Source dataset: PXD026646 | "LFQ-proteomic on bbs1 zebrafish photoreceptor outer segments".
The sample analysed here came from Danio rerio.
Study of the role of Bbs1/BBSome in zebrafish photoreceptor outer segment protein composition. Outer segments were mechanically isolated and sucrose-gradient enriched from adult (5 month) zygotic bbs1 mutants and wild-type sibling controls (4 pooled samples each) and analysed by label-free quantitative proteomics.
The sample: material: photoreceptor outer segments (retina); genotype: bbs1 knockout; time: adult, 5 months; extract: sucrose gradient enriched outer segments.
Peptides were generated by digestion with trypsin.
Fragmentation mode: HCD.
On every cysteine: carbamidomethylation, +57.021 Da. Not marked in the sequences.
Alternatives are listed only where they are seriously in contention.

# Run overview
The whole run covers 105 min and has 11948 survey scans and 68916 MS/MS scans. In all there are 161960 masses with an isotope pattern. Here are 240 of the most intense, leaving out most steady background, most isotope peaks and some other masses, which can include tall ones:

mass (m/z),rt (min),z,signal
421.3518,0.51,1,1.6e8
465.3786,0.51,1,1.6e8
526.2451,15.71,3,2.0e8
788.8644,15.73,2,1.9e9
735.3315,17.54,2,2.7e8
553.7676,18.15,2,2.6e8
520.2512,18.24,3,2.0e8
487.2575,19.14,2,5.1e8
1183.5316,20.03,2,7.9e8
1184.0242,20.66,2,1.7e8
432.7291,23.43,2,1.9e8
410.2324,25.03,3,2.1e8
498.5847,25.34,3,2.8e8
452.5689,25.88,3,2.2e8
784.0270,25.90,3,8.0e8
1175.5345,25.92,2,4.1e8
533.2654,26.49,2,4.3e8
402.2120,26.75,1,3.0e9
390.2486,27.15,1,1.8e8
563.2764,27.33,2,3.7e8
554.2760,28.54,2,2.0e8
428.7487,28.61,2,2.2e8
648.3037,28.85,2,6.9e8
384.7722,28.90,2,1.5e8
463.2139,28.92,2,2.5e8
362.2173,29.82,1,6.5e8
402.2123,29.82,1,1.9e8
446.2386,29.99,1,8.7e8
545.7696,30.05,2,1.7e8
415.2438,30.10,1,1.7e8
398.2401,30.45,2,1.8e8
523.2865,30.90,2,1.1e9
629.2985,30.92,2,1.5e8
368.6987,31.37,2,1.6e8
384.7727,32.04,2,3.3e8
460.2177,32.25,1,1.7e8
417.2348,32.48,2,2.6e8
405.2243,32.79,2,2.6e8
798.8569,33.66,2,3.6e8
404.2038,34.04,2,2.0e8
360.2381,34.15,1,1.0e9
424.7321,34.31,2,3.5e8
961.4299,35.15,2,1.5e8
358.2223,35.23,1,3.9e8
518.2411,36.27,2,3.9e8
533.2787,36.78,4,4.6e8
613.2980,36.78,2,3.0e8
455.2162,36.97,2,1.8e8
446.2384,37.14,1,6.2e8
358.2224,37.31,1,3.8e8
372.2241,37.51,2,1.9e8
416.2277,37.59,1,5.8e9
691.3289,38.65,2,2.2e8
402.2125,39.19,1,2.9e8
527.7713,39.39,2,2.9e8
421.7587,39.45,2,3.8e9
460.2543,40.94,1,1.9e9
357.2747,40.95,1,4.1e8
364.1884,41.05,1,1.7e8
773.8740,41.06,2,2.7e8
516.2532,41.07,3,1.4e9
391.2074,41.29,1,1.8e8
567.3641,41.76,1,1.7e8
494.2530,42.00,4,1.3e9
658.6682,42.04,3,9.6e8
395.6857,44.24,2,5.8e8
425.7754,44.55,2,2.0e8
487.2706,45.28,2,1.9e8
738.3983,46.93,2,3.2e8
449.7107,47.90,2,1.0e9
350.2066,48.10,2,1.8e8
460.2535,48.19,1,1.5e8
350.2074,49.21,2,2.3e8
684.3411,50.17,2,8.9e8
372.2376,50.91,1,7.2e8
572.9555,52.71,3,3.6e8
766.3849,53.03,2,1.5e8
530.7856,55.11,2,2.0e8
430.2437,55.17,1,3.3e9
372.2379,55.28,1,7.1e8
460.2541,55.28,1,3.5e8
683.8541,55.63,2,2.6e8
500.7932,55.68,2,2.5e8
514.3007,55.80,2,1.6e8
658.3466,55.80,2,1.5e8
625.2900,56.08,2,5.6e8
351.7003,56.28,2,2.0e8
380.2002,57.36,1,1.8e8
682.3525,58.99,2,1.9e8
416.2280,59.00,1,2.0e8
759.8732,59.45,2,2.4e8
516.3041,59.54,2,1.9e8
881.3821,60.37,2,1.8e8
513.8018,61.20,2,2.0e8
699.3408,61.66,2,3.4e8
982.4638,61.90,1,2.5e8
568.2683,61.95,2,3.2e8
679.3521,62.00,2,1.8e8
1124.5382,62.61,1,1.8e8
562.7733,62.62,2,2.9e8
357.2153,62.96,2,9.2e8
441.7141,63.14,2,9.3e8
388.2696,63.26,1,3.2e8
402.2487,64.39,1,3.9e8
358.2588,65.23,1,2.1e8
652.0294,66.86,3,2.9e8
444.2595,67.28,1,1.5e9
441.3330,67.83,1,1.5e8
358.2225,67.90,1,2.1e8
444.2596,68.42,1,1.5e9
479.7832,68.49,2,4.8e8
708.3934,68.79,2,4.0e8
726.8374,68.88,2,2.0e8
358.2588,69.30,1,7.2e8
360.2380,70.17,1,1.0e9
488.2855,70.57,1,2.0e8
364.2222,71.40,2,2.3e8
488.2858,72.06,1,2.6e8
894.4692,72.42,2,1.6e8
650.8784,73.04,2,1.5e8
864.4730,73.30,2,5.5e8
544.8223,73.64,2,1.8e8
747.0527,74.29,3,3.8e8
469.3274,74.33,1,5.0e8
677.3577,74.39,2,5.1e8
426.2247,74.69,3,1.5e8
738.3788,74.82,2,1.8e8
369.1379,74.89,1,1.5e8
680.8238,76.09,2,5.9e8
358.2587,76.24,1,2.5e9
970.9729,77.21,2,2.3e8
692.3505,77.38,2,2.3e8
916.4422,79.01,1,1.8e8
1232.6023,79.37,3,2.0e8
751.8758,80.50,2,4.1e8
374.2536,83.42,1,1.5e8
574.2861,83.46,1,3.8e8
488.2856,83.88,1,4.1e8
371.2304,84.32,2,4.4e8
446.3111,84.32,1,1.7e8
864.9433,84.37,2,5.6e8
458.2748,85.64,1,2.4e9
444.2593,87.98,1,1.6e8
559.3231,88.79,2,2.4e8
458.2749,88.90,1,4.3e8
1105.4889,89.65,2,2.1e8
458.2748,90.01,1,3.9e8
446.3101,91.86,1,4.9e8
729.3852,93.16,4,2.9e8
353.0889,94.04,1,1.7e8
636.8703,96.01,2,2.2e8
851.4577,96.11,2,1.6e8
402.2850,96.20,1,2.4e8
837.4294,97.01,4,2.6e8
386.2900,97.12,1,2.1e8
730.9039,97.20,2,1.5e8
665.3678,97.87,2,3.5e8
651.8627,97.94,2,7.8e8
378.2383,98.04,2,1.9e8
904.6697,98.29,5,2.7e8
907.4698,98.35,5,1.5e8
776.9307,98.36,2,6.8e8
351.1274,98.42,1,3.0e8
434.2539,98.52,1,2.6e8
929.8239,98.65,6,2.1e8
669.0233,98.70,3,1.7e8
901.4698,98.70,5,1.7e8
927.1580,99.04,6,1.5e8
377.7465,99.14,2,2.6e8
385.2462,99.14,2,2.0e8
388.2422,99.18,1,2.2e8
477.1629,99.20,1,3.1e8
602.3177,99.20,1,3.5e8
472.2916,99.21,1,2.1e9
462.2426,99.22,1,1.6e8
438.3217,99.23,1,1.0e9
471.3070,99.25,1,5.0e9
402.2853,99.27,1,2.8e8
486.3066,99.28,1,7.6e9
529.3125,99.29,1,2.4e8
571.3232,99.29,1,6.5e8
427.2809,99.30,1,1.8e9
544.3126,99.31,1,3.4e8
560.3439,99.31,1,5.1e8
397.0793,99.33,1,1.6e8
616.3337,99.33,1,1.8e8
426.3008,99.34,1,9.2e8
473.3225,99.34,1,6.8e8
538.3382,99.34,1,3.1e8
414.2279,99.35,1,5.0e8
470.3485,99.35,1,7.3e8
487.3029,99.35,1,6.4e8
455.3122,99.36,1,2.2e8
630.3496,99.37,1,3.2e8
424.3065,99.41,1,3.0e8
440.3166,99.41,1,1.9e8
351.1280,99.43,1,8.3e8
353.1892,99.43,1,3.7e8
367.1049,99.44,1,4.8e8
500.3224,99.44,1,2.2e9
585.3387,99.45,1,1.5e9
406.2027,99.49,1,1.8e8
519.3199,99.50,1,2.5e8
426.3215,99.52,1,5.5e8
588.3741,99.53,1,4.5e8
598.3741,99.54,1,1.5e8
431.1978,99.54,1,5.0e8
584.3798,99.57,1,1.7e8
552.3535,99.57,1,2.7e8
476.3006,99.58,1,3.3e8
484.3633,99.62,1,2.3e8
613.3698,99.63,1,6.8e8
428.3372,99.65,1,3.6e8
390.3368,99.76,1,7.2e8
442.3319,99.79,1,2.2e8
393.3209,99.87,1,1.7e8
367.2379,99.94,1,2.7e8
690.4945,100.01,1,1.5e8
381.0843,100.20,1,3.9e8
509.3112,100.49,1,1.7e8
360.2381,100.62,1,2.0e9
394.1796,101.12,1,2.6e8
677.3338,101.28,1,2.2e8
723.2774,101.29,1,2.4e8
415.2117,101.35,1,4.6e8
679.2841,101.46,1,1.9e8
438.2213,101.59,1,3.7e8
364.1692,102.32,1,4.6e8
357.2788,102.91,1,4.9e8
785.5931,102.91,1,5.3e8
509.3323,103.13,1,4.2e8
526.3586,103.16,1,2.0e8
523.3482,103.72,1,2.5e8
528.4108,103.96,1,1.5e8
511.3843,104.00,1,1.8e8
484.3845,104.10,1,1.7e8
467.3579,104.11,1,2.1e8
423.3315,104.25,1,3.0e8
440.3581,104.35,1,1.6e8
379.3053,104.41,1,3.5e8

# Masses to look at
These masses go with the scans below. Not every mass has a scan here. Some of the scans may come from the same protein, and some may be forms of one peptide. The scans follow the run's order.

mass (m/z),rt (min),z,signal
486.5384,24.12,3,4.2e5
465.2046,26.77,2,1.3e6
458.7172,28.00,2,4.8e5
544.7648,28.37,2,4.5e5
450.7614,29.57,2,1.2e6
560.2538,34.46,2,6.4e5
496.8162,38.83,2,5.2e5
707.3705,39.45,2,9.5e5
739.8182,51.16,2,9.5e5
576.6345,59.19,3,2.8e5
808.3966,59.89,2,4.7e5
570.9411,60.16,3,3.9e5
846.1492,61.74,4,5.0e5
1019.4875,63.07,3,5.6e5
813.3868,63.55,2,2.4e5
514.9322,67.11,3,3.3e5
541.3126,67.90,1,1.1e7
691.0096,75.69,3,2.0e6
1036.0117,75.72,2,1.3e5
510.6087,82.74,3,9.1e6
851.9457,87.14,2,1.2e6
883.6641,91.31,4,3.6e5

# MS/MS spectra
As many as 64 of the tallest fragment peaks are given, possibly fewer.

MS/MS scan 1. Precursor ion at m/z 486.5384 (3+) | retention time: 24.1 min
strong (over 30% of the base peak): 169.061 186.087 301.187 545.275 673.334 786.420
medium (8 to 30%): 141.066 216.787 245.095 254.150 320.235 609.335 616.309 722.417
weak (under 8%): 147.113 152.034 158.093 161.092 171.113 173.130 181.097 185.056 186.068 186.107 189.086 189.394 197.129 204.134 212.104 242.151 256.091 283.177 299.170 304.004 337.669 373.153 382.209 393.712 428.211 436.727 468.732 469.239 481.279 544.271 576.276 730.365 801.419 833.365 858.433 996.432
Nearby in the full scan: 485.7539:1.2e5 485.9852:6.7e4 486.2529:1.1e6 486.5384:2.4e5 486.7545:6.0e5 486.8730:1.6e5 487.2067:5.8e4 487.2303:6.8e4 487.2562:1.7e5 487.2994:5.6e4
What each peak is: 147.113: y1 +K, 576.276: y4 +HYE, 673.334: y5 +P, 833.365: y6 +C, 996.432: y7 +Y, 189.086: b2 +TS, 161.092: a2
ID: TSDSAYCPHYEK
ID confidence: 0.99
Protein: Ephrin-B3 (efnb3b, Q90Z31)
Another precursor seems to contribute: GQIGAPM[Oxidation]PGK, 2+, precursor 486.25. Ions: 186.087: b2, 204.134: y2, 299.170: b3, 301.187: y3, 545.275: y5, 786.420: y8

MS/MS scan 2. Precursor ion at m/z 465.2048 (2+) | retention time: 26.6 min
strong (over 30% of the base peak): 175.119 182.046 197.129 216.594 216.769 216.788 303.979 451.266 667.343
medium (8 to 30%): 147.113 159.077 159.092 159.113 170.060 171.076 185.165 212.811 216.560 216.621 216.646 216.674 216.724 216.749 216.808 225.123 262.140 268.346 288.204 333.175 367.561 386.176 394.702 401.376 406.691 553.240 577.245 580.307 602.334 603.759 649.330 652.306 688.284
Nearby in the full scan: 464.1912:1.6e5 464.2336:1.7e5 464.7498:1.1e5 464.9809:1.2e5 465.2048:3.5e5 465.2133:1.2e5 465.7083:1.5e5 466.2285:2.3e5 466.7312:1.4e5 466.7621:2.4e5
What each peak is: 175.119: y1 +R, 288.204: y2 +I, 451.266: y3 +Y, 580.307: y4 +E, 667.343: y5 +S, 649.330: y5-H2O
ID: DM[Oxidation]SEYIR
ID confidence: 0.90
Alternatives: DM[Oxidation]SEYLR - 0.05
Protein: NADH dehydrogenase [ubiquinone] 1 subunit C2 (ndufc2, Q5BJK4)

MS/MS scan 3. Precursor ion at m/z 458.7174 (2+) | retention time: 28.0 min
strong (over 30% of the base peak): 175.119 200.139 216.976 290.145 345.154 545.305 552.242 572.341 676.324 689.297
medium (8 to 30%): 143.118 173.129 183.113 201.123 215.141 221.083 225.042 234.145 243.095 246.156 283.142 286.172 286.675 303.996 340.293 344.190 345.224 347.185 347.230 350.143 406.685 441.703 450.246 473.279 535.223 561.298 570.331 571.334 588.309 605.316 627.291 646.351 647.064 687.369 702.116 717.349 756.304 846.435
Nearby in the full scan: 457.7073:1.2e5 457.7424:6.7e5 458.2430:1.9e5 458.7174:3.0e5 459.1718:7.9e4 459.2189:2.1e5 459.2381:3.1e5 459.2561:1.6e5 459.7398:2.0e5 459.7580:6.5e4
What each peak is: 175.119: y1 +R, 290.145: y2 +D, 552.242: y4 +FD, 689.297: y5 +H, 345.154: y5 2+, 627.291: b5, 347.185: b3-H2O, 200.139: a2
ID: NLHFDDR
ID confidence: 0.90
Protein: Mitochondrial outer membrane protein SLC25A46 (slc25a46, Q6DGU5)
Another precursor seems to contribute: AGLDSEVAR, 2+, precursor 459.24. Ions: 246.156: y2, 345.224: y3, 561.298: y5, 676.324: y6, 846.435: y8

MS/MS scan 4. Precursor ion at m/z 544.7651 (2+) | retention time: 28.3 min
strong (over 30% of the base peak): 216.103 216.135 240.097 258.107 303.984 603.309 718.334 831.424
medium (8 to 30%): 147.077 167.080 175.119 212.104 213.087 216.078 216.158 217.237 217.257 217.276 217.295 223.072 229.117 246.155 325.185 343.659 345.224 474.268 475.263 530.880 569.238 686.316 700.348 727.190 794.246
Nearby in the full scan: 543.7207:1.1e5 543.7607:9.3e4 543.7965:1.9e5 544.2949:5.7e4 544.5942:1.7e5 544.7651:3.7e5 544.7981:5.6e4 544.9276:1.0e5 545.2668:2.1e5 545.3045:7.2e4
What each peak is: 175.119: y1 +R, 246.155: y2 +A, 345.224: y3 +V, 474.268: y4 +E, 603.309: y5 +E, 718.334: y6 +D, 831.424: y7 +I, 258.107: b2 +EQ, 240.097: b2-H2O, 229.117: int(ID)
ID: EQIDEEVAR
ID confidence: 0.99
Protein: Histidine--tRNA ligase (hars, E9QI36)

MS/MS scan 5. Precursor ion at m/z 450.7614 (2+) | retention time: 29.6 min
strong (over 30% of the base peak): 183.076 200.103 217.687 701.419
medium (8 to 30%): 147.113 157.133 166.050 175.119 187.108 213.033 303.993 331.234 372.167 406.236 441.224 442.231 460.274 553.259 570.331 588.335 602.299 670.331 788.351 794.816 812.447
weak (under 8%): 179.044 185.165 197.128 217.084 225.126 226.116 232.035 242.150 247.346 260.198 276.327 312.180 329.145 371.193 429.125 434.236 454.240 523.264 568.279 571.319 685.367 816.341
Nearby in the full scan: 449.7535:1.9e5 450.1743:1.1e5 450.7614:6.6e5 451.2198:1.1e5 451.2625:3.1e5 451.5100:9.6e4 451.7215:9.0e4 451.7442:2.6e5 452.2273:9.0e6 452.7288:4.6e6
What each peak is: 147.113: y1 +K, 260.198: y2 +I, 331.234: y3 +A, 460.274: y4 +E, 588.335: y5 +Q, 701.419: y6 +L, 200.103: b2 +AQ, 812.447: y7-NH3, 406.236: y7-H2O 2+, 183.076: b2-NH3, 553.259: b5-NH3, 242.150: int(QL), 329.145: int(QEA), 371.193: int(LQE), 442.231: int(LQEA)
ID: AQLQEAIK
ID confidence: 0.99
Protein: Histidine--tRNA ligase (hars, E9QI36)

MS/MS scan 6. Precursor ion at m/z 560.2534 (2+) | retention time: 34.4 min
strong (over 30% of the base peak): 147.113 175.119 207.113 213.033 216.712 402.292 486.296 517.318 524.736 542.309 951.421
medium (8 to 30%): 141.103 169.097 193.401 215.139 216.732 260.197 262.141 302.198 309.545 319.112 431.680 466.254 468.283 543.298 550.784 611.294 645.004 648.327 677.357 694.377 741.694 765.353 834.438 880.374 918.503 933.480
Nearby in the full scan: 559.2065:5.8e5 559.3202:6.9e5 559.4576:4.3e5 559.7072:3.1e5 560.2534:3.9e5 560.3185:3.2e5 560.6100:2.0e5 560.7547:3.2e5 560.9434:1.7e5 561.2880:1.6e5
What each peak is: 147.113: y1 +K, 765.353: y5, 880.374: y6 +D, 524.736: y8 2+ +PA, 169.097: b2 +AP, 431.680: y6-H2O 2+, 141.103: a2
ID: APADYEYYK
ID confidence: 0.90
Protein: Ephrin-B3 (efnb3b, Q90Z31)

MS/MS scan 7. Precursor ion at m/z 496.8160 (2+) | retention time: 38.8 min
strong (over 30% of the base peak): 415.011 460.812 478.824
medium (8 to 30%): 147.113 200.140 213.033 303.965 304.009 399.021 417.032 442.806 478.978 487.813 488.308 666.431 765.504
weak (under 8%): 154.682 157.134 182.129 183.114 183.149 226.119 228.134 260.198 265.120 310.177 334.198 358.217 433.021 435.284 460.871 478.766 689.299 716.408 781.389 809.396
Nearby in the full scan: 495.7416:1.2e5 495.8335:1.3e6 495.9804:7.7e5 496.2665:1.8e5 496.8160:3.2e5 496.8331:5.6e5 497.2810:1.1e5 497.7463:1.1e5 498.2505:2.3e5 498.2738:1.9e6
What each peak is: 147.113: y1 +K, 260.198: y2 +L, 666.431: y6, 765.504: y7 +V, 228.134: b2 +QV, 310.177: b3-NH3, 716.408: b7-NH3, 358.217: b7-H2O 2+, 200.140: a2, 487.813: parent-H2O 2+, 488.308: parent-NH3 2+
ID: QVVGHLVLK
ID confidence: 0.75
Alternatives: none of these - 0.25
Protein: Mitochondrial outer membrane protein SLC25A46 (slc25a46, Q6DGU5), if the peptide is right

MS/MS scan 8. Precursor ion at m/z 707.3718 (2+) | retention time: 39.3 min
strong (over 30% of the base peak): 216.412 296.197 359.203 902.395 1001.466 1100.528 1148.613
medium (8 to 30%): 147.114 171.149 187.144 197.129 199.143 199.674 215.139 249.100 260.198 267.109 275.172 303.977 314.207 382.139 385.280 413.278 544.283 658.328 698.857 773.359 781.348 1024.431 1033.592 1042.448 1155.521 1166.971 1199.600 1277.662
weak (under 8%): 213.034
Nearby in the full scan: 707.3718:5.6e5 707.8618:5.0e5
What each peak is: 359.203: y3 +PSR, 544.283: y5 +GQ, 658.328: y6 +N, 773.359: y7 +D, 902.395: y8 +E, 1001.466: y9 +V, 1100.528: y10 +V, 1199.600: y11 +V, 215.139: b2 +LT, 314.207: b3 +V, 413.278: b4 +V, 197.129: b2-H2O, 296.197: b3-H2O, 187.144: a2, 385.280: a4, 698.857: parent-NH3 2+, 171.149: int(VV-CO), 199.143: int(VV)
ID: LTVVVEDNGQPSR
ID confidence: 0.99
Protein: Protocadherin beta-16-like (LOC141377656, A0AC58H9A2)
Another precursor seems to contribute: HEDTNLASSSIIK, 2+, precursor 707.86. Ions: 147.114: y1, 260.198: y2, 267.109: b2, 781.348: b7, 1033.592: y10, 1042.448: b10, 1148.613: y11, 1155.521: b11, 1277.662: y12

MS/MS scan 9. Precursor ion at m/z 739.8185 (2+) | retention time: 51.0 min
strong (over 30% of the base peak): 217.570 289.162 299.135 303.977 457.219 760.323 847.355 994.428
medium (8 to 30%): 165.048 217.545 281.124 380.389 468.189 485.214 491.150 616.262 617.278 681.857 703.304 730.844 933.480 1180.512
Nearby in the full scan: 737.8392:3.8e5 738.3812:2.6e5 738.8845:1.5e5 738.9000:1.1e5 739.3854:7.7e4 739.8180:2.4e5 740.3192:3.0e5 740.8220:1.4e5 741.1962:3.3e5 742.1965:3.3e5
What each peak is: 289.162: y2 +NR, 703.304: y6, 760.323: y7 +G, 847.355: y8 +S, 994.428: y9 +F, 1180.512: y10 +W, 299.135: b3 +PSN, 485.214: b4 +W, 281.124: b3-H2O, 468.189: b4-NH3, 457.219: a4
ID: PSNWFSGSPDDNR
ID confidence: 0.99
Protein: Si:dkey-276j7.1 (si:dkey-276j7.1, E7FD23)

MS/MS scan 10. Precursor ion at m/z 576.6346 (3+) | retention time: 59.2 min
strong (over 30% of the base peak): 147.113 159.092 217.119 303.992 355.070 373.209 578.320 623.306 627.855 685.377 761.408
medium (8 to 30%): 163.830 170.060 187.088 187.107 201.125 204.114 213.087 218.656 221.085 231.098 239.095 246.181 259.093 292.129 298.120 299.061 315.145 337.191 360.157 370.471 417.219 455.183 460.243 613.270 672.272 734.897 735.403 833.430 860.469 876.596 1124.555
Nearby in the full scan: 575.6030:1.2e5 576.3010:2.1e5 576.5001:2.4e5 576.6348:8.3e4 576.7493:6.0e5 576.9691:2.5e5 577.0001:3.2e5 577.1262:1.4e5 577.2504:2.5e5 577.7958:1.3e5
What each peak is: 147.113: y1 +K, 246.181: y2 +V, 578.320: y10 2+, 627.855: y11 2+ +V, 685.377: y12 2+ +D, 734.897: y13 2+ +V, 259.093: b2 +EE, 455.183: b4-H2O, 231.098: a2, 735.403: y13 2+ 13C
ID: EEVDVPRAELVDEVK picked at isotope +1
ID confidence: 0.90
Protein: Histidine--tRNA ligase (hars, E9QI36)

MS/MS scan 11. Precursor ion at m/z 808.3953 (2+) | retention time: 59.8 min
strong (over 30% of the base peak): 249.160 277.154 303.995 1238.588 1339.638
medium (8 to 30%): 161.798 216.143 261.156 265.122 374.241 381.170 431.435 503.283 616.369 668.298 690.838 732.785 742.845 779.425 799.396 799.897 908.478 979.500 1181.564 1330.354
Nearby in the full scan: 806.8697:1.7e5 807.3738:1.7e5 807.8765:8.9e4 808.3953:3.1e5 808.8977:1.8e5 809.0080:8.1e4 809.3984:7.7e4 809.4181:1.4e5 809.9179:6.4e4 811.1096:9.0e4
What each peak is: 261.156: y2 +NK, 374.241: y3 +L, 503.283: y4 +E, 616.369: y5 +I, 779.425: y6 +Y, 908.478: y7 +E, 979.500: y8 +A, 1181.564: y10 +DS, 1238.588: y11 +G, 1339.638: y12 +T, 277.154: b2 +IY, 742.845: y13-H2O 2+, 249.160: a2, 799.396: parent-H2O 2+, 799.897: parent-NH3 2+
ID: IYTGDSAEYIELNK
ID confidence: 0.99
Protein: Protocadherin beta-16-like (LOC141377656, A0AC58H9A2)

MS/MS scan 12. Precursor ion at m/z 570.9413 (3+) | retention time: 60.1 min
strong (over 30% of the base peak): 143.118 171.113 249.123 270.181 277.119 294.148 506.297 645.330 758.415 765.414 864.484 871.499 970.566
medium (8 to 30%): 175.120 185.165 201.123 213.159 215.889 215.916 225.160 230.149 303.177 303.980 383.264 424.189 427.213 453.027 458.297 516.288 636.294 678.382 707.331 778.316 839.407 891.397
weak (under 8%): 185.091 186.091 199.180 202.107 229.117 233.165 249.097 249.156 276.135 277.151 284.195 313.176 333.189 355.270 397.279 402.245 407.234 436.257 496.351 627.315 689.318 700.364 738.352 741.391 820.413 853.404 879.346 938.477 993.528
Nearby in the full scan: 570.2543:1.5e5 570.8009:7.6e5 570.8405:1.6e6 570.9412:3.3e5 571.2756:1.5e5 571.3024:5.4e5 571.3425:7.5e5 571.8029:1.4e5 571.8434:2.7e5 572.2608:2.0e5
What each peak is: 175.120: y1 +R, 333.189: y3 +GT, 636.294: y6 +TSD, 707.331: y7 +A, 820.413: y8 +I, 778.316: b6, 891.397: b7 +I, 689.318: y7-H2O
ID: TNHDYFIIATSDGTR
ID confidence: 0.90
Protein: Ephrin-B3 (efnb3b, Q90Z31)
Another precursor seems to contribute: AVVLLENVQR, 2+, precursor 570.84. Ions: 171.113: b2, 270.181: b3, 303.177: y2, 383.264: b4, 402.245: y3, 496.351: b5, 516.288: y4, 645.330: y5, 758.415: y6, 871.499: y7, 970.566: y8

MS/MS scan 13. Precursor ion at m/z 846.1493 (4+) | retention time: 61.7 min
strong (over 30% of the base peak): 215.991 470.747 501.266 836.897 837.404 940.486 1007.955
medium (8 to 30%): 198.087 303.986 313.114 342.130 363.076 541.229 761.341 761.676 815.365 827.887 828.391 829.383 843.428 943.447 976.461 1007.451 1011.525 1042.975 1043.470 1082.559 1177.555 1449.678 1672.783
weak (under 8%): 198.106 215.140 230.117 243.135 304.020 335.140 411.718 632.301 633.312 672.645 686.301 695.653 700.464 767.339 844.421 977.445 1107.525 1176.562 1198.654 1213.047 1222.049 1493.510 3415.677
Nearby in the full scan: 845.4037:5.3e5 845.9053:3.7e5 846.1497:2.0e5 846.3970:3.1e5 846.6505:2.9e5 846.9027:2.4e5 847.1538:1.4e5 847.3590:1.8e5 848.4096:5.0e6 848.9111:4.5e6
What each peak is: 843.428: y7, 940.486: y8 +P, 470.747: y8 2+, 1011.525: y9 +A, 1082.559: y10 +A, 1672.783: b14, 836.897: b14 2+, 1007.451: b17 2+ +PDE, 1042.975: b18 2+ +A, 695.653: b18 3+, 767.339: b20 3+ +QS, 827.887: b14-H2O 2+, 828.391: b14-NH3 2+, 1213.047: b22-NH3 2+, 342.130: int(PDE), 541.229: int(PDEAQ), 837.404: b14 2+ 13C, 1007.955: b17 2+ 13C, 1043.470: b18 2+ 13C
ID: NLHFDDRTPQFETAPDEAQSAAPPSEQLNR
ID confidence: 0.60
Alternatives: none of these - 0.40
Protein: Mitochondrial outer membrane protein SLC25A46 (slc25a46, Q6DGU5), if the peptide is right

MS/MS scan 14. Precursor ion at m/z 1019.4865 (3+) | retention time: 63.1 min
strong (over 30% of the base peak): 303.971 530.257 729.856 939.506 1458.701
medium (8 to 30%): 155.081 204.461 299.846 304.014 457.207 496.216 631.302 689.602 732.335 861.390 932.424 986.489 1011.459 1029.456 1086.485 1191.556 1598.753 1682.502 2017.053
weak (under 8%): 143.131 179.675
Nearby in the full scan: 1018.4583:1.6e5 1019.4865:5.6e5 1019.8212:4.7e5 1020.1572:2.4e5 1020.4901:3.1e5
What each peak is: 530.257: y4, 631.302: y5 +T, 861.390: y7 +ET, 932.424: y8 +A, 1191.556: y11 +SAT, 1458.701: y14 +PGL, 729.856: y14 2+, 1029.456: b11, 1086.485: b12 +G, 1598.753: b17, 496.216: b5-NH3, 1011.459: b11-H2O, 155.081: int(GP)
ID: QAQNASSN[Deamidated]GAVGPSSQIPGLSATAETTPEER
ID confidence: 0.65
Alternatives: QAQN[Deamidated]ASSNGAVGPSSQIPGLSATAETTPEER - 0.10; Q[Deamidated]AQNASSNGAVGPSSQIPGLSATAETTPEER - 0.10; none of these - 0.15
Protein: Si:dkey-276j7.1 (si:dkey-276j7.1, E7FD23)

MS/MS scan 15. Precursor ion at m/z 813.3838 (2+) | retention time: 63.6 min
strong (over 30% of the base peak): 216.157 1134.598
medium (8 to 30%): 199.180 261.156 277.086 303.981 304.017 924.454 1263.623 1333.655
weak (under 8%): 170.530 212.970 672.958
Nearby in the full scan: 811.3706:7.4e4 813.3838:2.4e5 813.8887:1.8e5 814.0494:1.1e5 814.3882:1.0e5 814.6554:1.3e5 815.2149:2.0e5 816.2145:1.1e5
What each peak is: 261.156: y2 +NK, 924.454: y7, 1134.598: y9 +PI, 1263.623: y10 +E
ID: TNM[Oxidation]EPIYWNSLNK
ID confidence: 0.90
Protein: Ephrin-B3 (efnb3b, Q90Z31)

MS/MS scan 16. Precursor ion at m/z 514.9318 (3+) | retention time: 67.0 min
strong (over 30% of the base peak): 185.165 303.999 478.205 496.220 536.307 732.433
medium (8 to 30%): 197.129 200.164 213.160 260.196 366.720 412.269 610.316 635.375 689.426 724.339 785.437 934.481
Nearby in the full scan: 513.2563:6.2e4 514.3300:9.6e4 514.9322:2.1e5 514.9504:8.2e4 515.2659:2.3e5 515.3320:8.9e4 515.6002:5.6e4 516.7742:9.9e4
What each peak is: 260.196: y2 +LK, 536.307: y4 +FE, 635.375: y5 +V, 732.433: y6 +P, 366.720: y6 2+, 934.481: y8 +DS, 496.220: b5, 724.339: b7 +ID, 478.205: b5-H2O, 197.129: int(PV)
ID: HGAETIDSPVFELK
ID confidence: 0.99
Protein: Histidine--tRNA ligase (hars, E9QI36)

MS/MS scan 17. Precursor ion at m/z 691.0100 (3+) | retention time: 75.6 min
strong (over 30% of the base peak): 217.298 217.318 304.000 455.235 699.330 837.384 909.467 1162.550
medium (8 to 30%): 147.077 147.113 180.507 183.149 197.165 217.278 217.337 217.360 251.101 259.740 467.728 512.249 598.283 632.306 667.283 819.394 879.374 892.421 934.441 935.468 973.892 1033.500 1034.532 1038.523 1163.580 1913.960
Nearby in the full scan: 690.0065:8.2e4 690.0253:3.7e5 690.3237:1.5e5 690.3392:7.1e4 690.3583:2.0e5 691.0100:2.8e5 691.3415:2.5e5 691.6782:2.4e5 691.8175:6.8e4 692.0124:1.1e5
What each peak is: 147.113: y1 +K, 598.283: y5, 699.330: y6 +T, 909.467: y8 +PI, 455.235: y8 2+, 837.384: b7, 934.441: b8 +P, 467.728: b8 2+, 1162.550: b10 +VE, 147.077: y2-NH3 2+, 251.101: int(SY)
ID: GLLWHDDPVEPITNSSYK
ID confidence: 0.90
Protein: Si:dkey-276j7.1 (si:dkey-276j7.1, E7FD23)

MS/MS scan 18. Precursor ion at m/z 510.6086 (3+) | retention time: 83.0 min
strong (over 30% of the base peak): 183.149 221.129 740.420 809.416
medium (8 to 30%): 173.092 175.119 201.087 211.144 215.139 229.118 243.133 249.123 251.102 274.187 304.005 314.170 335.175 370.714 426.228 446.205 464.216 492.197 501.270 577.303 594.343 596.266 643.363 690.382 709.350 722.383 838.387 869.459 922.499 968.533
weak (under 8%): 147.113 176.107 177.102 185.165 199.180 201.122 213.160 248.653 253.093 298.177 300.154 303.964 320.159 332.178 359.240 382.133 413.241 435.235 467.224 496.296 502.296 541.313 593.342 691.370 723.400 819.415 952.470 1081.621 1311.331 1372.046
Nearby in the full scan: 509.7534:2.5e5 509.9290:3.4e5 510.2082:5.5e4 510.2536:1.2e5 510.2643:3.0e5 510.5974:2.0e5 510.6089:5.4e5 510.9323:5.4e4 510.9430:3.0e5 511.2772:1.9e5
What each peak is: 175.119: y1 +R, 359.240: y3 +AI, 496.296: y4 +H, 248.653: y4 2+, 643.363: y5 +F, 740.420: y6 +P, 370.714: y6 2+, 869.459: y7 +E, 435.235: y7 2+, 968.533: y8 +V, 1081.621: y9 +I, 541.313: y9 2+, 249.123: b2 +TF, 320.159: b3 +A, 723.400: y6-NH3, 426.228: y7-H2O 2+, 221.129: a2, 314.170: int(AEI), 413.241: int(AEIV)
ID: TFAEIVEPFHAIR
ID confidence: 0.99
Protein: NADH dehydrogenase [ubiquinone] 1 subunit C2 (ndufc2, Q5BJK4)
Another precursor seems to contribute: TLHDELEIIEGMK, 3+, precursor 509.93. Ions: 147.113: y1, 215.139: b2, 335.175: y3, 464.216: y4, 467.224: b4, 577.303: y5, 596.266: b5, 690.382: y6, 709.350: b6

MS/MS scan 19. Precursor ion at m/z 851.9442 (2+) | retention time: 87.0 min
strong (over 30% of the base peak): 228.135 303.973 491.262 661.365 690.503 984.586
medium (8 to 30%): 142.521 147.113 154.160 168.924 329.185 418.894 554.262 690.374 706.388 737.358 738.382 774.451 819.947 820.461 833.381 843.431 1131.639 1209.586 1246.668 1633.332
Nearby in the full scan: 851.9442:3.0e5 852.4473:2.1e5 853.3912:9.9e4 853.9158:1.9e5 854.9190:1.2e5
What each peak is: 147.113: y1 +K, 491.262: y4 +GTW, 661.365: y6 +GL, 774.451: y7 +L, 984.586: y9 +PI, 738.382: y14 2+, 228.135: b2 +LN, 329.185: b3 +T, 554.262: b6-H2O, 819.947: parent-CH4SO 2+, 843.431: parent-NH3 2+
ID: LNTGADM[Oxidation]PILGLGTWK
ID confidence: 0.99
Protein: aldose reductase (akr1b1.2, Q1JPZ2)

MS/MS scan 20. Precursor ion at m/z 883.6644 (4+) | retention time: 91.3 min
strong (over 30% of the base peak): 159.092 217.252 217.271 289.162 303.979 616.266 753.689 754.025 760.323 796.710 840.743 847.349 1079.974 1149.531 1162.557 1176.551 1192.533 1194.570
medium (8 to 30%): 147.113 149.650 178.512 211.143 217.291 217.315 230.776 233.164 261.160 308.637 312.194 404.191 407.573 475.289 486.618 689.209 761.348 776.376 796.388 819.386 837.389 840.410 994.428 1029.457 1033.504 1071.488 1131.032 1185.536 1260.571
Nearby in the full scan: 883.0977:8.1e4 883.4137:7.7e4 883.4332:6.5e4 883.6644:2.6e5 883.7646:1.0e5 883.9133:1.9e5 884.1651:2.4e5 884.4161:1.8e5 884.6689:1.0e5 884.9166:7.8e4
What each peak is: 289.162: y2 +NR, 404.191: y3 +D, 616.266: y5 +PD, 308.637: y5 2+, 760.323: y7 +GS, 847.349: y8 +S, 994.428: y9 +F, 1029.457: y18 2+, 1079.974: y19 2+ +T, 837.389: b7, 1033.504: b9 +PV, 1162.557: b10 +E, 1176.551: y21-NH3 2+, 819.386: b7-H2O, 1260.571: b22-NH3 2+, 312.194: int(PIT), 159.092: Imm-W
ID: GLLWHDDPVEPITNSSYKPSNWFSGSPDDNR picked at isotope +1
ID confidence: 0.90
Protein: Si:dkey-276j7.1 (si:dkey-276j7.1, E7FD23)

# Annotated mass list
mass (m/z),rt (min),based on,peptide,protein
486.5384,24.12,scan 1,TSDSAYCPHYEK,efnb3b
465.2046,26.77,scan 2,DM[Oxidation]SEYIR,ndufc2
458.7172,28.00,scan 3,NLHFDDR,slc25a46
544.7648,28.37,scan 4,EQIDEEVAR,hars
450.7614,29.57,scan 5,AQLQEAIK,hars
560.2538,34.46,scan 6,APADYEYYK,efnb3b
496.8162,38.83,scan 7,QVVGHLVLK (uncertain),"slc25a46, if the peptide is right"
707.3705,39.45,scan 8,LTVVVEDNGQPSR,Protocadherin beta-16-like (A0AC58H9A2)
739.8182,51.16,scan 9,PSNWFSGSPDDNR,si:dkey-276j7.1
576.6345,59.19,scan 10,EEVDVPRAELVDEVK picked at isotope +1,hars
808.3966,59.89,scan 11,IYTGDSAEYIELNK,Protocadherin beta-16-like (A0AC58H9A2)
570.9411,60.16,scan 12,TNHDYFIIATSDGTR,efnb3b
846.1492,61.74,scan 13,NLHFDDRTPQFETAPDEAQSAAPPSEQLNR (uncertain),"slc25a46, if the peptide is right"
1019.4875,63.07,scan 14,QAQNASSN[Deamidated]GAVGPSSQIPGLSATAETTPEER (site uncertain),si:dkey-276j7.1
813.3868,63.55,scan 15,TNM[Oxidation]EPIYWNSLNK,efnb3b
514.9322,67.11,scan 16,HGAETIDSPVFELK,hars
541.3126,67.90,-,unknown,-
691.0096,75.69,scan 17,GLLWHDDPVEPITNSSYK,si:dkey-276j7.1
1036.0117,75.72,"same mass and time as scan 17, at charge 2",GLLWHDDPVEPITNSSYK,si:dkey-276j7.1
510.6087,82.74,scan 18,TFAEIVEPFHAIR,ndufc2
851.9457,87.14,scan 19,LNTGADM[Oxidation]PILGLGTWK,akr1b1.2
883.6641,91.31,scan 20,GLLWHDDPVEPITNSSYKPSNWFSGSPDDNR picked at isotope +1,si:dkey-276j7.1

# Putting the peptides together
- Scans 1, 6, 12 and 15: 4 peptides of Ephrin-B3 (efnb3b, Q90Z31). These scans cover residues 26-38, 70-78, 130-144 and 293-304 of its 331 residues.
- Scans 2 and 18: 2 peptides of NADH dehydrogenase [ubiquinone] 1 subunit C2 (ndufc2, Q5BJK4). These scans cover residues 79-85 and 98-110 of its 110 residues.
- Scans 4, 5, 10 and 16: 4 peptides of Histidine--tRNA ligase (hars, E9QI36). These scans cover residues 5-12, 29-37, 87-100 and 495-509 of its 513 residues.
- Scans 8 and 11: 2 peptides of Protocadherin beta-16-like (LOC141377656, A0AC58H9A2). These scans cover residues 61-74 and 636-648 of its 805 residues.
- Scans 9, 14, 17 and 20: 4 peptides of Si:dkey-276j7.1 (si:dkey-276j7.1, E7FD23). These scans cover residues 16-46 and 72-102 of its 220 residues.